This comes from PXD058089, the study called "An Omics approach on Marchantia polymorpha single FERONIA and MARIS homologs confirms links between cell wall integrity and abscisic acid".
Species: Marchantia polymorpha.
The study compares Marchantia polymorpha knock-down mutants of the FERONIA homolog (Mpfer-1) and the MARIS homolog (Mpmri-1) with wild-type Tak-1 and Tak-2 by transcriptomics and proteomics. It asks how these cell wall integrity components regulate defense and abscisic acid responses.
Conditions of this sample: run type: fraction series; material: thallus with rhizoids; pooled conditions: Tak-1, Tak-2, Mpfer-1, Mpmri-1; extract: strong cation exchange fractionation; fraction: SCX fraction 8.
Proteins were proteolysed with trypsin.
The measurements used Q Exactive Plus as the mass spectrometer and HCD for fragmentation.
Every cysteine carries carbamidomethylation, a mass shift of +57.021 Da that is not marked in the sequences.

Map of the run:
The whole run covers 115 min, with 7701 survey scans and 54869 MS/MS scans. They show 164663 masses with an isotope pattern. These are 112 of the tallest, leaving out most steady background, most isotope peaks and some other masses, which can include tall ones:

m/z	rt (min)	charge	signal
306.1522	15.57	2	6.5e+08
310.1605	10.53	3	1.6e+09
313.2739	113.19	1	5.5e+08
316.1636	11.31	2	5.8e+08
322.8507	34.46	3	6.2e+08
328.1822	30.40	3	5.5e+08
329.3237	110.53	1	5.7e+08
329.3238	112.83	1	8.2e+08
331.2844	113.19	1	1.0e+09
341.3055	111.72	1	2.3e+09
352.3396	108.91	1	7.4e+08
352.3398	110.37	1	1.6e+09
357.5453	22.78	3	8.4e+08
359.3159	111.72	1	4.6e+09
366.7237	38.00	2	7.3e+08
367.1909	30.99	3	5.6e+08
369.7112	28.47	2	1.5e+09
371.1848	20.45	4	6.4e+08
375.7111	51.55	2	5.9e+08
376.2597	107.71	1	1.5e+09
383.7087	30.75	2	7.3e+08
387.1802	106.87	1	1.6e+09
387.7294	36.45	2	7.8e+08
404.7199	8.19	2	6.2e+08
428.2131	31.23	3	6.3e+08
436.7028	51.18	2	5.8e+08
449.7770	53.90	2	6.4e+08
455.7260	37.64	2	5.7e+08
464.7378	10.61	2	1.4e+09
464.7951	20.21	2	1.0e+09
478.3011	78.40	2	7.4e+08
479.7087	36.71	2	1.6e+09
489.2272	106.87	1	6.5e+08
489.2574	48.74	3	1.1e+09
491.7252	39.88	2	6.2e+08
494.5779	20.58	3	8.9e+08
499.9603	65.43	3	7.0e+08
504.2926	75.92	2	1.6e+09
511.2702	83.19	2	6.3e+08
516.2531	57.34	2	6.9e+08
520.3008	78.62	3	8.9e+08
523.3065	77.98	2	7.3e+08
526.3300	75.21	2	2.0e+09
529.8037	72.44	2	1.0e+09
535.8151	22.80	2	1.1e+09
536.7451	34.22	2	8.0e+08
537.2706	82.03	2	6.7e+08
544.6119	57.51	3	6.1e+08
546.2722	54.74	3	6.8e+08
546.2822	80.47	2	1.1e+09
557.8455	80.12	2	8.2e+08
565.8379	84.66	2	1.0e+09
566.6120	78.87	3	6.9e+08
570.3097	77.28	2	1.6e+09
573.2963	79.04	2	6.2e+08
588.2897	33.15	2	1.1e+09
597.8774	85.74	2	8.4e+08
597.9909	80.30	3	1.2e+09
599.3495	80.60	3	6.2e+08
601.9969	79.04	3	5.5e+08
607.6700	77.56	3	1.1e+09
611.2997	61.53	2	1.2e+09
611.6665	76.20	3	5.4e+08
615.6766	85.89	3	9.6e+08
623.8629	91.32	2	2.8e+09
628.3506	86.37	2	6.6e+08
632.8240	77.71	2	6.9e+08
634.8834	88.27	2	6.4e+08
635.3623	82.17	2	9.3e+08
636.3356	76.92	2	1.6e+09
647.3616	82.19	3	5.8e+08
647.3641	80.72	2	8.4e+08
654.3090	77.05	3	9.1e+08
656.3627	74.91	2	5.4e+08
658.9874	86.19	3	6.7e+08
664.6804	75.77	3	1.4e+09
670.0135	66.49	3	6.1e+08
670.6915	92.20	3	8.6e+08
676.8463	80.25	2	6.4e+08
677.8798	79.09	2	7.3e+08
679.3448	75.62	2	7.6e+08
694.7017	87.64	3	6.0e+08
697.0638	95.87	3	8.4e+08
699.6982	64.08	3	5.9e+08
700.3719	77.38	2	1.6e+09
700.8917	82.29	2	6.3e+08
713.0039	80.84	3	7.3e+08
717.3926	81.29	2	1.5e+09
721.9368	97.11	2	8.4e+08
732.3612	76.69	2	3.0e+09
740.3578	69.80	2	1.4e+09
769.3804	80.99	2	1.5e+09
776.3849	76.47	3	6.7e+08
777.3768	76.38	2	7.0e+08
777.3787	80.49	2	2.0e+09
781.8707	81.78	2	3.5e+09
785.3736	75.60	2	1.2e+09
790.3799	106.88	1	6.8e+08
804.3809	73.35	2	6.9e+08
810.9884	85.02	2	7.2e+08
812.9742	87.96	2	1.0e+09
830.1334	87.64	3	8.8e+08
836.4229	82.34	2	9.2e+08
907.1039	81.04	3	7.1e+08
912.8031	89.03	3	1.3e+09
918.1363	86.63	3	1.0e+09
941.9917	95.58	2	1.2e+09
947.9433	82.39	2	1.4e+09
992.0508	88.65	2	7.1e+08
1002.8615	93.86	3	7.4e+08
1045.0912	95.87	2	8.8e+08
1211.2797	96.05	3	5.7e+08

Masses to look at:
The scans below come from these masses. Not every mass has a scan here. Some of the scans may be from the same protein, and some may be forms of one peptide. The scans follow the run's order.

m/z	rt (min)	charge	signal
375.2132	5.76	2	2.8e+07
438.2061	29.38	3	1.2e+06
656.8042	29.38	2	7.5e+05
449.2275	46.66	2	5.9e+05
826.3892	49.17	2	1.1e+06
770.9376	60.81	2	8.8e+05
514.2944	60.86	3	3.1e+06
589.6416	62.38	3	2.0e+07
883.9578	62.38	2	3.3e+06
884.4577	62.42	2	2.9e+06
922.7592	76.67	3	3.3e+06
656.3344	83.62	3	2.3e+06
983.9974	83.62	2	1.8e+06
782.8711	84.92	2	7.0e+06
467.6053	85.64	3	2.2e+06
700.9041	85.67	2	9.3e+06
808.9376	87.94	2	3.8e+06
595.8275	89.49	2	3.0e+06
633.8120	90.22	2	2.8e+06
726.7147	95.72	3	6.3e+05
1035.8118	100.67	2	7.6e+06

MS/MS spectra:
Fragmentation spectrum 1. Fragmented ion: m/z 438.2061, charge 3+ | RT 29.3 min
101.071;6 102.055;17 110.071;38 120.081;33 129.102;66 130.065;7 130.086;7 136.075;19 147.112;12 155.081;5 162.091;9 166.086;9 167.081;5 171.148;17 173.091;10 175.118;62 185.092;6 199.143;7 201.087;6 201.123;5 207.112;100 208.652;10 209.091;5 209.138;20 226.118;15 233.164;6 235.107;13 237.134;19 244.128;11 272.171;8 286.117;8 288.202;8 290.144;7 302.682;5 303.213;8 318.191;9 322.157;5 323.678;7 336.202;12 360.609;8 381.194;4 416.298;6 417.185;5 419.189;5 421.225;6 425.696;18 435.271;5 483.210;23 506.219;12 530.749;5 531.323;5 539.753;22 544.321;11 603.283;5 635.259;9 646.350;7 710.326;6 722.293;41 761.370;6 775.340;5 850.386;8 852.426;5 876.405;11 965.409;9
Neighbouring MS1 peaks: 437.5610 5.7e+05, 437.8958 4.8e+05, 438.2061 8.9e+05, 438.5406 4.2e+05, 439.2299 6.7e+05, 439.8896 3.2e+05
Proposed peptide: SFIDKSESEDR - 99%
Explained peaks: 175.118 y1; 290.144 y2; 419.189 y3; 506.219 y4; 635.259 y5; 722.293 y6; 850.386 y7; 425.696 y7++; 965.409 y8; 483.210 y8++; 539.753 y9++; 235.107 b2; 417.185 y7-NH3++; 530.749 y9-H2O++; 876.405 b8-H2O; 207.112 a2; 244.128 int. DK; 102.055 immonium E; 120.081 immonium F

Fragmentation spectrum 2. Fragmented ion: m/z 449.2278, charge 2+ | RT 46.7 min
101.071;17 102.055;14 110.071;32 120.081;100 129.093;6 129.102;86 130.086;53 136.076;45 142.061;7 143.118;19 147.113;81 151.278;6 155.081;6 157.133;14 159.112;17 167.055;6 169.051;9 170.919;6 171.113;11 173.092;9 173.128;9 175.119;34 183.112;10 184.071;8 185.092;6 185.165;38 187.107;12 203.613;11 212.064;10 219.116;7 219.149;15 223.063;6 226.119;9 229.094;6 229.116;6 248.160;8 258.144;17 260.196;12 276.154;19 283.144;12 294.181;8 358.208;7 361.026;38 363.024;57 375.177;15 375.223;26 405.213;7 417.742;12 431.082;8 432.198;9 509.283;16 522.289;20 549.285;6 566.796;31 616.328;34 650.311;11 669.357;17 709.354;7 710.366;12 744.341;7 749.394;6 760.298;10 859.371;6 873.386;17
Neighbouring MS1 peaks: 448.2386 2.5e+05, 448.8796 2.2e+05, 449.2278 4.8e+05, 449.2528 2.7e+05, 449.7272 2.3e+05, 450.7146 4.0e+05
Proposed peptide: NNFFVEK - 90%
Explained peaks: 147.113 y1; 276.154 y2; 375.223 y3; 522.289 y4; 669.357 y5; 229.094 b2; 129.102 y1-H2O; 130.086 y1-NH3; 258.144 y2-H2O; 212.064 b2-NH3; 102.055 immonium E; 120.081 immonium F

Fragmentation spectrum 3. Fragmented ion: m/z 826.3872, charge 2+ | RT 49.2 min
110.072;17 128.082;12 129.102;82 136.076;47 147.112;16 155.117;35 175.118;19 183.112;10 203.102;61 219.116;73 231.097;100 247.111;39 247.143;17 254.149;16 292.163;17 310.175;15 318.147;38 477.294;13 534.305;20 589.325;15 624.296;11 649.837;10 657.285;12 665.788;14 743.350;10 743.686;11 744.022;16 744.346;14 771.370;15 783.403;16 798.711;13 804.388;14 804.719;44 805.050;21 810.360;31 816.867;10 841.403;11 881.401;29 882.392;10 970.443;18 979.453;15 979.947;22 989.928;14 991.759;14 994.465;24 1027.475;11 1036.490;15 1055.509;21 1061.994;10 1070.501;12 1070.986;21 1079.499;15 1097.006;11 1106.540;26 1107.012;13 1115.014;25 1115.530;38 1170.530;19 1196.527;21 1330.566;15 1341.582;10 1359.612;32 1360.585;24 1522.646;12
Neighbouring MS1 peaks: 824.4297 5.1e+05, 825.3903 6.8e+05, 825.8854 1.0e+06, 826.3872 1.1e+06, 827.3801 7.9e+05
Proposed peptide: KYYSDLAGEENAYK as its M+1 isotope - 99%
Explained peaks: 147.112 y1; 310.175 y2; 624.296 y5; 810.360 y7; 881.401 y8; 994.465 y9; 1196.527 y11; 1359.612 y12; 1522.646 y13; 292.163 b2; 657.285 b5; 841.403 b7; 1027.475 b9; 1341.582 b12; 129.102 y1-H2O; 816.867 parent-H2O++; 136.076 immonium Y

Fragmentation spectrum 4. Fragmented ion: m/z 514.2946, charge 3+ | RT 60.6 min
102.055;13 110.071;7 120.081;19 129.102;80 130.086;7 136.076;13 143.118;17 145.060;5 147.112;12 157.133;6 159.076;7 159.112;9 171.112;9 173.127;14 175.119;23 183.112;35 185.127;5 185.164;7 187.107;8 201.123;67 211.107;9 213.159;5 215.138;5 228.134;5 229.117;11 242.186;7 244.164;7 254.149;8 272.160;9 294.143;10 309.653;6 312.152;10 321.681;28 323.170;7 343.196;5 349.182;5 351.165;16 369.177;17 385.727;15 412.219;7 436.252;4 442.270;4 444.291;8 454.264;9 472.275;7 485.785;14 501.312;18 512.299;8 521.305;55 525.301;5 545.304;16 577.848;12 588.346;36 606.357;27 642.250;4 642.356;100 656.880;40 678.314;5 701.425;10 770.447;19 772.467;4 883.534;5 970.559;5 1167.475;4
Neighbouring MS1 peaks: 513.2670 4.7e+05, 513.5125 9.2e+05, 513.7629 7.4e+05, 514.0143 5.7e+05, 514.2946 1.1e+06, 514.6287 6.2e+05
Proposed peptide: EVTGIASIKPPVSSR - 99%
Explained peaks: 175.119 y1; 349.182 y3; 545.304 y5; 642.356 y6; 321.681 y6++; 770.447 y7; 385.727 y7++; 883.534 y8; 442.270 y8++; 970.559 y9; 485.785 y9++; 521.305 y10++; 577.848 y11++; 606.357 y12++; 656.880 y13++; 229.117 b2; 512.299 y10-H2O++; 211.107 b2-H2O; 312.152 b3-H2O; 369.177 b4-H2O; 102.055 a1; 201.123 a2; 143.118 int. GI-CO; 157.133 int. IA-CO; 159.076 int. TG; 159.112 int. VS-CO; 171.112 int. GI; 185.127 int. IA; 187.107 int. VS; 242.186 int. IK; 254.149 int. TGI-H2O; 272.160 int. TGI; 343.196 int. TGIA

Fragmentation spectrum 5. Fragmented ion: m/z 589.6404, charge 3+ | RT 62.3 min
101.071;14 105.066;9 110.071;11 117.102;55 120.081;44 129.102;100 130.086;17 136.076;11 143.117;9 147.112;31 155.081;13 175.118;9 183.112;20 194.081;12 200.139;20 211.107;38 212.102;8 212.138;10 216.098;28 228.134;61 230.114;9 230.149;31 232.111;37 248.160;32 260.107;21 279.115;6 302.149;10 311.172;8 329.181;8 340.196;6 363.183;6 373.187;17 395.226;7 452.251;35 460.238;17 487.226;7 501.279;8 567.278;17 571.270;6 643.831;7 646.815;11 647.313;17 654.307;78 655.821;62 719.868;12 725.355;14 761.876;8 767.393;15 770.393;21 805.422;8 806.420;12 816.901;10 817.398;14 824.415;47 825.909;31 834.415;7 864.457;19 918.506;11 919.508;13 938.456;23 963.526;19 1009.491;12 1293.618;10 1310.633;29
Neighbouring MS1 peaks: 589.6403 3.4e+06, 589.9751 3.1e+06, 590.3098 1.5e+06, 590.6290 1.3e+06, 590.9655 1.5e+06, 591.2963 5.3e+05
Proposed peptide: VQTKPGFANGLSDGFTK - 99%
Explained peaks: 147.112 y1; 248.160 y2; 395.226 y3; 452.251 y4; 567.278 y5; 654.307 y6; 767.393 y7; 824.415 y8; 938.456 y9; 1009.491 y10; 1310.633 y13; 655.821 y13++; 719.868 y14++; 770.393 y15++; 834.415 y16++; 228.134 b2; 329.181 b3; 129.102 y1-H2O; 130.086 y1-NH3; 230.149 y2-H2O; 1293.618 y13-NH3; 646.815 y13-H2O++; 647.313 y13-NH3++; 761.876 y15-NH3++; 825.909 y16-NH3++; 211.107 b2-NH3; 311.172 b3-H2O; 200.139 a2; 155.081 int. PG; 212.102 int. QT-H2O; 230.114 int. QT; 302.149 int. PGF; 373.187 int. PGFA; 487.226 int. PGFAN; 101.071 immonium Q; 120.081 immonium F

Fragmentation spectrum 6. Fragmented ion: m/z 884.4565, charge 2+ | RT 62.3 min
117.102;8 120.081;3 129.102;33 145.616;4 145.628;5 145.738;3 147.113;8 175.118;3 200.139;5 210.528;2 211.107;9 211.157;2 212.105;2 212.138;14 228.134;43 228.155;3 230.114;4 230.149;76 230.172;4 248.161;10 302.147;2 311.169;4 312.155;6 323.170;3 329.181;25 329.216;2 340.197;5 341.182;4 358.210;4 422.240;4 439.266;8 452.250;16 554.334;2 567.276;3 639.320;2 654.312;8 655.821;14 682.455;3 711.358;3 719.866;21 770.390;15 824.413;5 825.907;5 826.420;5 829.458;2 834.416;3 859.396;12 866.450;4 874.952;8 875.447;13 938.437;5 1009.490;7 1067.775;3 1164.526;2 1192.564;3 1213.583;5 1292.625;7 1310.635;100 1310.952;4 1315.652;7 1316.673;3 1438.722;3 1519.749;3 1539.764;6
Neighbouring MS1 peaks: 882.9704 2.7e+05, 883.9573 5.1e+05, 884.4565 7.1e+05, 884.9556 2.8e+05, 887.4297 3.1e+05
Proposed peptide: VQTKPGFANGLSDGFTK as its M+1 isotope - 99%
Explained peaks: 147.113 y1; 248.161 y2; 452.250 y4; 567.276 y5; 654.312 y6; 824.413 y8; 1009.490 y10; 1213.583 y12; 1310.635 y13; 655.821 y13++; 1438.722 y14; 719.866 y14++; 1539.764 y15; 770.390 y15++; 834.416 y16++; 228.134 b2; 329.181 b3; 554.334 b5; 829.458 b8; 1315.652 b13; 1519.749 b15; 129.102 y1-H2O; 230.149 y2-H2O; 1292.625 y13-H2O; 711.358 y14-NH3++; 825.907 y16-NH3++; 211.107 b2-NH3; 311.169 b3-H2O; 312.155 b3-NH3; 439.266 b4-H2O; 200.139 a2; 874.952 parent-H2O++; 875.447 parent-NH3++; 230.114 int. QT; 302.147 int. PGF; 340.197 int. QTK-H2O; 358.210 int. QTK; 120.081 immonium F

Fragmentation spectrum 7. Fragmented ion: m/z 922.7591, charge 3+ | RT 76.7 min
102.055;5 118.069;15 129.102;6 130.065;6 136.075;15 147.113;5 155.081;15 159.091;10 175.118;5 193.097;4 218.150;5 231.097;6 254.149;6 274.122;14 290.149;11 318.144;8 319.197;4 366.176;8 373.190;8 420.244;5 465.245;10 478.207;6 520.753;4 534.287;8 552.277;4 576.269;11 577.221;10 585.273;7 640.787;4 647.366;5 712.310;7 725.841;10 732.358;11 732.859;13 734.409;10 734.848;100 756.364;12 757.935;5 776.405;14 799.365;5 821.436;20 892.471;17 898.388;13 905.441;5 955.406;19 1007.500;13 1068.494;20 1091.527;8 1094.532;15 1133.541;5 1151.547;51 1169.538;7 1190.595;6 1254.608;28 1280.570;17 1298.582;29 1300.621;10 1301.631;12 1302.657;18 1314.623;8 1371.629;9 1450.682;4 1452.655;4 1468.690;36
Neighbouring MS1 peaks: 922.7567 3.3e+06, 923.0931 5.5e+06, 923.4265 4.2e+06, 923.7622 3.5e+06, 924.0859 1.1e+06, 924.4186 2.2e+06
Proposed peptide: LDHVSCWGLTEPGYGSDASSLNTTAK - 99%
Explained peaks: 147.113 y1; 218.150 y2; 319.197 y3; 420.244 y4; 534.287 y5; 647.366 y6; 734.409 y7; 821.436 y8; 892.471 y9; 1007.500 y10; 1094.532 y11; 1151.547 y12; 1314.623 y13; 1371.629 y14; 1468.690 y15; 734.848 y15++; 799.365 y16++; 366.176 b3; 465.245 b4; 552.277 b5; 712.310 b6; 898.388 b7; 955.406 b8; 478.207 b8++; 1068.494 b9; 1169.538 b10; 585.273 b10++; 1298.582 b11; 1452.655 b13; 129.102 y1-H2O; 1133.541 y12-H2O; 1450.682 y15-H2O; 725.841 y15-H2O++; 576.269 b10-H2O++; 1280.570 b11-H2O; 640.787 b11-H2O++; 155.081 int. PG; 231.097 int. TE; 318.144 int. PGY; 577.221 int. PGYGSD; 102.055 immonium E; 136.075 immonium Y; 159.091 immonium W

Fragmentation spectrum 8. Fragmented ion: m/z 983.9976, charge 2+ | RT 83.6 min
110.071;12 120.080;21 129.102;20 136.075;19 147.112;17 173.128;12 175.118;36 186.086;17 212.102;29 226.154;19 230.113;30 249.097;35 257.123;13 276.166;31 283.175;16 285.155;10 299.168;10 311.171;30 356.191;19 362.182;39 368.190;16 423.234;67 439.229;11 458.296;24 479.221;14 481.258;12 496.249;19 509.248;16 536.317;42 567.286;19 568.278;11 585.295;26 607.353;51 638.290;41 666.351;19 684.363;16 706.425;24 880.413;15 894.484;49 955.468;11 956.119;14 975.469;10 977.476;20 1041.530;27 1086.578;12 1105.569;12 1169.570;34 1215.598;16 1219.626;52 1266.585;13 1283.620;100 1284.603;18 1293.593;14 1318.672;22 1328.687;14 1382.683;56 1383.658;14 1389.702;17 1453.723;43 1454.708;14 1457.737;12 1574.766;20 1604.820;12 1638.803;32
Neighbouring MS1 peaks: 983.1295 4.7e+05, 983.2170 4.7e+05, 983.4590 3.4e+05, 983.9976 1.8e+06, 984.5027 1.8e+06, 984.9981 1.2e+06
Proposed peptide: GATVGQAVNQM(ox)GMVALFTR - 99%
Explained peaks: 175.118 y1; 276.166 y2; 423.234 y3; 536.317 y4; 607.353 y5; 706.425 y6; 894.484 y8; 1041.530 y9; 1169.570 y10; 1283.620 y11; 1382.683 y12; 1453.723 y13; 1638.803 y15; 230.113 b3; 585.295 b7; 684.363 b8; 1219.626 y11-CH4SO; 1266.585 y11-NH3; 212.102 b3-H2O; 311.171 b4-H2O; 368.190 b5-H2O; 496.249 b6-H2O; 567.286 b7-H2O; 568.278 b7-NH3; 666.351 b8-H2O; 975.469 parent-NH3++; 186.086 int. GQ; 257.123 int. GQA; 285.155 int. VGQ; 299.168 int. QAV; 356.191 int. VGQA; 120.080 immonium F

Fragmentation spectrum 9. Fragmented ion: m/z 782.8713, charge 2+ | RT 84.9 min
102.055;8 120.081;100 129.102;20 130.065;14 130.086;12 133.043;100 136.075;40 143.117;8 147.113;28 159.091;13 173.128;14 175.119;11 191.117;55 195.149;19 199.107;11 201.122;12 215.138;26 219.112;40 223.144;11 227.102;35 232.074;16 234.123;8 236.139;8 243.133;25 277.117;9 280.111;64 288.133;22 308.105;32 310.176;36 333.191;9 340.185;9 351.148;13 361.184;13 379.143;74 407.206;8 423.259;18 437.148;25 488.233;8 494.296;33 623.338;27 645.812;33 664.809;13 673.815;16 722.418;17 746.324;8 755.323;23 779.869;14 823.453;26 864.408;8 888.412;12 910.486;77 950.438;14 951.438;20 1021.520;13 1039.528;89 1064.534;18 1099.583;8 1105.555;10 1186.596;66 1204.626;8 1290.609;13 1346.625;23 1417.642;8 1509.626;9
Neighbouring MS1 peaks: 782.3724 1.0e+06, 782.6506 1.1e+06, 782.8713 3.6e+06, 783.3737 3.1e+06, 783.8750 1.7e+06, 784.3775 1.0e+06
Proposed peptide: FACFESTVEALYK - 99%
Explained peaks: 147.113 y1; 310.176 y2; 423.259 y3; 494.296 y4; 623.338 y5; 823.453 y7; 910.486 y8; 1039.528 y9; 1186.596 y10; 1346.625 y11; 673.815 y11++; 219.112 b2; 379.143 b3; 129.102 y1-H2O; 130.086 y1-NH3; 1021.520 y9-H2O; 664.809 y11-H2O++; 191.117 a2; 351.148 a3; 173.128 int. TV-CO; 201.122 int. TV; 232.074 int. AC; 277.117 int. FE; 280.111 int. CF-CO; 308.105 int. CF; 437.148 int. CFE; 102.055 immonium E; 120.081 immonium F; 133.043 immonium C(cam); 136.075 immonium Y

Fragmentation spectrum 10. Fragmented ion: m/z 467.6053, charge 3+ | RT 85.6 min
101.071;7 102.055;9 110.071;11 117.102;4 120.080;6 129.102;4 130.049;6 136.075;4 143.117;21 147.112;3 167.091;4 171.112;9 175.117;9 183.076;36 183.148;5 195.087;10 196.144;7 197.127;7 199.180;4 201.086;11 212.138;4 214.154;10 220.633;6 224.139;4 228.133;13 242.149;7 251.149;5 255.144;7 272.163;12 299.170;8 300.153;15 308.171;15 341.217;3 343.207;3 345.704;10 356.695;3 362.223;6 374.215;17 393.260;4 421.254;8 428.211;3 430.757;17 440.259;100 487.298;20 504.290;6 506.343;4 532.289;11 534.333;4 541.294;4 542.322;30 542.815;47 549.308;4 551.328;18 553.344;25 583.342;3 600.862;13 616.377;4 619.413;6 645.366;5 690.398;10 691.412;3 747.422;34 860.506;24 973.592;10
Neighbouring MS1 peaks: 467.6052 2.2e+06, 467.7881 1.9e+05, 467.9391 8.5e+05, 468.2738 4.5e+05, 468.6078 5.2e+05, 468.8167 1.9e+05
Proposed peptide: (ac)-SAVQLLGHLPAPR - 99%
Explained peaks: 175.117 y1; 343.207 y3; 440.259 y4; 220.633 y4++; 553.344 y5; 690.398 y6; 345.704 y6++; 747.422 y7; 374.215 y7++; 860.506 y8; 430.757 y8++; 973.592 y9; 487.298 y9++; 551.328 y10++; 600.862 y11++; 130.049 b1; 201.086 b2; 300.153 b3; 428.211 b4; 541.294 b5; 255.144 y2-NH3; 542.815 y10-NH3++; 183.076 b2-H2O; 102.055 a1; 143.117 int. AV-CO; 167.091 int. GH-CO; 171.112 int. AV; 195.087 int. GH; 214.154 int. QL-CO; 228.133 int. VQ; 242.149 int. QL; 251.149 int. HL; 299.170 int. AVQ; 308.171 int. LGH; 341.217 int. VQL; 421.254 int. LLGH; 101.071 immonium Q; 110.071 immonium H

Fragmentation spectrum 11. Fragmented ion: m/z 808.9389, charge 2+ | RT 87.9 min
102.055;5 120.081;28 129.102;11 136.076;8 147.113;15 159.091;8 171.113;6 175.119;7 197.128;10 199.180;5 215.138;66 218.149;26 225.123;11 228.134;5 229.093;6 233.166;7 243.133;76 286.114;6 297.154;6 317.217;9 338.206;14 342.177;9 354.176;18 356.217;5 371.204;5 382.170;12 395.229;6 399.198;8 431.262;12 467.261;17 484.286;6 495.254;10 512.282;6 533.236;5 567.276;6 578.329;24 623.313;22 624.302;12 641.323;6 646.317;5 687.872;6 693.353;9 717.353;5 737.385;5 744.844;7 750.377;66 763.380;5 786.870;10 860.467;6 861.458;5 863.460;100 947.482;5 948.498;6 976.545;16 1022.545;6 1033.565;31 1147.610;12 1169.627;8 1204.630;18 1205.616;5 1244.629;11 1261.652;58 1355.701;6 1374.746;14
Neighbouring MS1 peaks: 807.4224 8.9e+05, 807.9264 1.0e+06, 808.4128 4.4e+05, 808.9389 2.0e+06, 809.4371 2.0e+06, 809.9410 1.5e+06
Proposed peptide: ELLGGNGILGDFNVAK - 99%
Explained peaks: 147.113 y1; 218.149 y2; 317.217 y3; 431.262 y4; 578.329 y5; 693.353 y6; 750.377 y7; 863.460 y8; 976.545 y9; 1033.565 y10; 1147.610 y11; 1204.630 y12; 1261.652 y13; 1374.746 y14; 687.872 y14++; 243.133 b2; 356.217 b3; 641.323 b7; 129.102 y1-H2O; 1244.629 y13-NH3; 225.123 b2-H2O; 338.206 b3-H2O; 395.229 b4-H2O; 567.276 b6-NH3; 623.313 b7-H2O; 624.302 b7-NH3; 737.385 b8-NH3; 102.055 a1; 215.138 a2; 171.113 int. LG; 228.134 int. LGG; 229.093 int. GGN; 286.114 int. GGNG; 342.177 int. LGGN; 120.081 immonium F

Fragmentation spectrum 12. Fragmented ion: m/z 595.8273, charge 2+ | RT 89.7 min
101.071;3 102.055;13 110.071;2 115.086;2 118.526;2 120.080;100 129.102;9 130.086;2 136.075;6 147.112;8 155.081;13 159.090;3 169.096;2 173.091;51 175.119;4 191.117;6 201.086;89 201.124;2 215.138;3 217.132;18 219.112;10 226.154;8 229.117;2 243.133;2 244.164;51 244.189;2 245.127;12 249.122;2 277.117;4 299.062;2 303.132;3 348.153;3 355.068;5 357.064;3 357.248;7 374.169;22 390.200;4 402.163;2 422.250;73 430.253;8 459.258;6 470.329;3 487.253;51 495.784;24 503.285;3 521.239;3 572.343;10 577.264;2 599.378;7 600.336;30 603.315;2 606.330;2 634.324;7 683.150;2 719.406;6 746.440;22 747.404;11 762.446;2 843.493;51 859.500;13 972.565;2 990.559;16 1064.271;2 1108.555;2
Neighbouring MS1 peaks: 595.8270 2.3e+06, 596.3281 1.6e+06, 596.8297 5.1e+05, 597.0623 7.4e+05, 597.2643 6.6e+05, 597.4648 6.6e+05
Proposed peptide: AEFPFELIPK - 99%
Explained peaks: 147.112 y1; 244.164 y2; 357.248 y3; 470.329 y4; 599.378 y5; 746.440 y6; 843.493 y7; 422.250 y7++; 990.559 y8; 495.784 y8++; 201.086 b2; 348.153 b3; 129.102 y1-H2O; 130.086 y1-NH3; 226.154 y2-H2O; 173.091 a2; 215.138 int. EL-CO; 217.132 int. FP-CO; 243.133 int. EL; 245.127 int. FP; 249.122 int. EF-CO; 277.117 int. EF; 374.169 int. EFP; 390.200 int. FEL; 487.253 int. PFEL; 503.285 int. FELI; 521.239 int. EFPF; 600.336 int. PFELI; 102.055 immonium E; 120.080 immonium F

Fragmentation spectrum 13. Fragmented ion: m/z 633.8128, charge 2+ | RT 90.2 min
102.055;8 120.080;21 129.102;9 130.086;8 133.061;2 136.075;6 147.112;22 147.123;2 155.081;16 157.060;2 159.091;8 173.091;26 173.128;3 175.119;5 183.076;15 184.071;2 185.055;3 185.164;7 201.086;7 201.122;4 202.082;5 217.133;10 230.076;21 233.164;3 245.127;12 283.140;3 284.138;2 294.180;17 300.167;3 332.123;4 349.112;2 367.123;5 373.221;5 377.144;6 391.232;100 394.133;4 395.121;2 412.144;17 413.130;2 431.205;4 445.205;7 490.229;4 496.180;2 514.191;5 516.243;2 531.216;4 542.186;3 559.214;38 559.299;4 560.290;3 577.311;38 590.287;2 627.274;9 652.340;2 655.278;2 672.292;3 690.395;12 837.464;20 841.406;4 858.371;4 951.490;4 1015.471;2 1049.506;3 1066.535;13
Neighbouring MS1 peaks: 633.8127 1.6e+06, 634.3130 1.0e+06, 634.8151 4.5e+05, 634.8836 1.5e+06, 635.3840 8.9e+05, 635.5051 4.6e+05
Proposed peptide: EAEERFRSSR - 30%
Explained peaks: 175.119 y1; 652.340 y5; 1066.535 y8; 201.086 b2; 245.127 y2-NH3; 1049.506 y8-NH3; 560.290 y9-H2O++; 183.076 b2-H2O; 102.055 a1; 173.091 a2; 120.080 immonium F

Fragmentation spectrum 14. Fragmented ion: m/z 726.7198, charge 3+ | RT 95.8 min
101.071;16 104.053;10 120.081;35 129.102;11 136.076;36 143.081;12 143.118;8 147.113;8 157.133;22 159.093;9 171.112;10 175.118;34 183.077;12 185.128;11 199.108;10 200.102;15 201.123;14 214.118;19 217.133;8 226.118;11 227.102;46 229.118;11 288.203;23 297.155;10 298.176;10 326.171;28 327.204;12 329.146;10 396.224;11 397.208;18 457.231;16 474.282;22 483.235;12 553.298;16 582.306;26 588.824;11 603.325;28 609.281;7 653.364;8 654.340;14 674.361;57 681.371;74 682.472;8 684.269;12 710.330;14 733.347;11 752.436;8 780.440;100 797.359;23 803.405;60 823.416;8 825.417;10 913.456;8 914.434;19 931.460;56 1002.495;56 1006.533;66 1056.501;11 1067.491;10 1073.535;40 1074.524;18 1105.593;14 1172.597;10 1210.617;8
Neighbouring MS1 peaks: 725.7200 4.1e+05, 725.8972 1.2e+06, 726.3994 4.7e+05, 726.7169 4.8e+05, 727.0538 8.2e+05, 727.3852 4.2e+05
Proposed peptide: VPQAWVVPEVAAQEAEWLR - 99%
Explained peaks: 175.118 y1; 288.203 y2; 474.282 y3; 603.325 y4; 674.361 y5; 803.405 y6; 931.460 y7; 1002.495 y8; 1073.535 y9; 1172.597 y10; 396.224 b4; 582.306 b5; 681.371 b6; 780.440 b7; 1006.533 b9; 1105.593 b10; 913.456 y7-H2O; 914.434 y7-NH3; 457.231 y7-H2O++; 1056.501 y9-NH3; 143.081 int. AA; 143.118 int. VA-CO; 171.112 int. VA; 199.108 int. PE-CO; 200.102 int. QA; 201.123 int. EV-CO; 226.118 int. PQ; 227.102 int. PE; 229.118 int. EV; 297.155 int. PQA; 326.171 int. VPE; 329.146 int. AQE; 397.208 int. PEVA; 483.235 int. PQAW; 101.071 immonium Q; 159.093 immonium W

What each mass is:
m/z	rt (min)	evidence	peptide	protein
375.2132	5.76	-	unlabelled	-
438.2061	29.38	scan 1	SFIDKSESEDR	Ubiquitinyl hydrolase 1 (A0A176W4H3)
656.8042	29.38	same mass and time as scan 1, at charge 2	SFIDKSESEDR	Ubiquitinyl hydrolase 1 (A0A176W4H3)
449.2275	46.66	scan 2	NNFFVEK	Ubiquitinyl hydrolase 1 (A0A176W4H3)
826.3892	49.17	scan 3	KYYSDLAGEENAYK as its M+1 isotope	Uncharacterized protein (A0A176W8F7)
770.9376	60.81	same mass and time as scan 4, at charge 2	EVTGIASIKPPVSSR	Uncharacterized protein (A0A176WGF8)
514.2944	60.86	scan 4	EVTGIASIKPPVSSR	Uncharacterized protein (A0A176WGF8)
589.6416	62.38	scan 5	VQTKPGFANGLSDGFTK	Uncharacterized protein (A0A176W8F7)
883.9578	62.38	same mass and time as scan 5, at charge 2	VQTKPGFANGLSDGFTK	Uncharacterized protein (A0A176W8F7)
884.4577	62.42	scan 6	VQTKPGFANGLSDGFTK as its M+1 isotope	Uncharacterized protein (A0A176W8F7)
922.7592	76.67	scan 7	LDHVSCWGLTEPGYGSDASSLNTTAK	Uncharacterized protein (A0A176WGF8)
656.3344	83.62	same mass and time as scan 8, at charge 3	GATVGQAVNQM(ox)GMVALFTR	Uncharacterized protein (A0A176W8F7)
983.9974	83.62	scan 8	GATVGQAVNQM(ox)GMVALFTR	Uncharacterized protein (A0A176W8F7)
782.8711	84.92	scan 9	FACFESTVEALYK	Uncharacterized protein (A0A176W8F7)
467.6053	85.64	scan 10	(ac)-SAVQLLGHLPAPR	SKI-interacting protein SKIP SNW domain-containing protein (A0A176WQM2)
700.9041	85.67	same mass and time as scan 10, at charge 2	(ac)-SAVQLLGHLPAPR	SKI-interacting protein SKIP SNW domain-containing protein (A0A176WQM2)
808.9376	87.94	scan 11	ELLGGNGILGDFNVAK	Uncharacterized protein (A0A176WGF8)
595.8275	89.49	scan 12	AEFPFELIPK	Uncharacterized protein (A0A176WGF8)
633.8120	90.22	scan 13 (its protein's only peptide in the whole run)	EAEERFRSSR (only a guess)	CBS domain-containing protein (A0A176VG15), if the peptide is right (rests on one peptide)
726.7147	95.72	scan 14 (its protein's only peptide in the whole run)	VPQAWVVPEVAAQEAEWLR	Uncharacterized protein (A0A176VJQ7) (rests on one peptide)
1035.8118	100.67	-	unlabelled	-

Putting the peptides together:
- Scans 1 and 2: 2 peptides of Ubiquitinyl hydrolase 1 (AXG93_3911s1140, A0A176W4H3). These scans cover residues 1654-1664 and 1760-1766 of its 1858 residues.
- Scans 3, 5, 6, 8 and 9: 4 peptides of Uncharacterized protein (AXG93_4831s1300, A0A176W8F7). These scans cover residues 175-188, 219-235, 264-276 and 325-343 of its 387 residues.
- Scans 4, 7, 11 and 12: 4 peptides of Uncharacterized protein (AXG93_4421s1270, A0A176WGF8). These scans cover residues 106-115, 187-212, 402-417 and 442-456 of its 460 residues.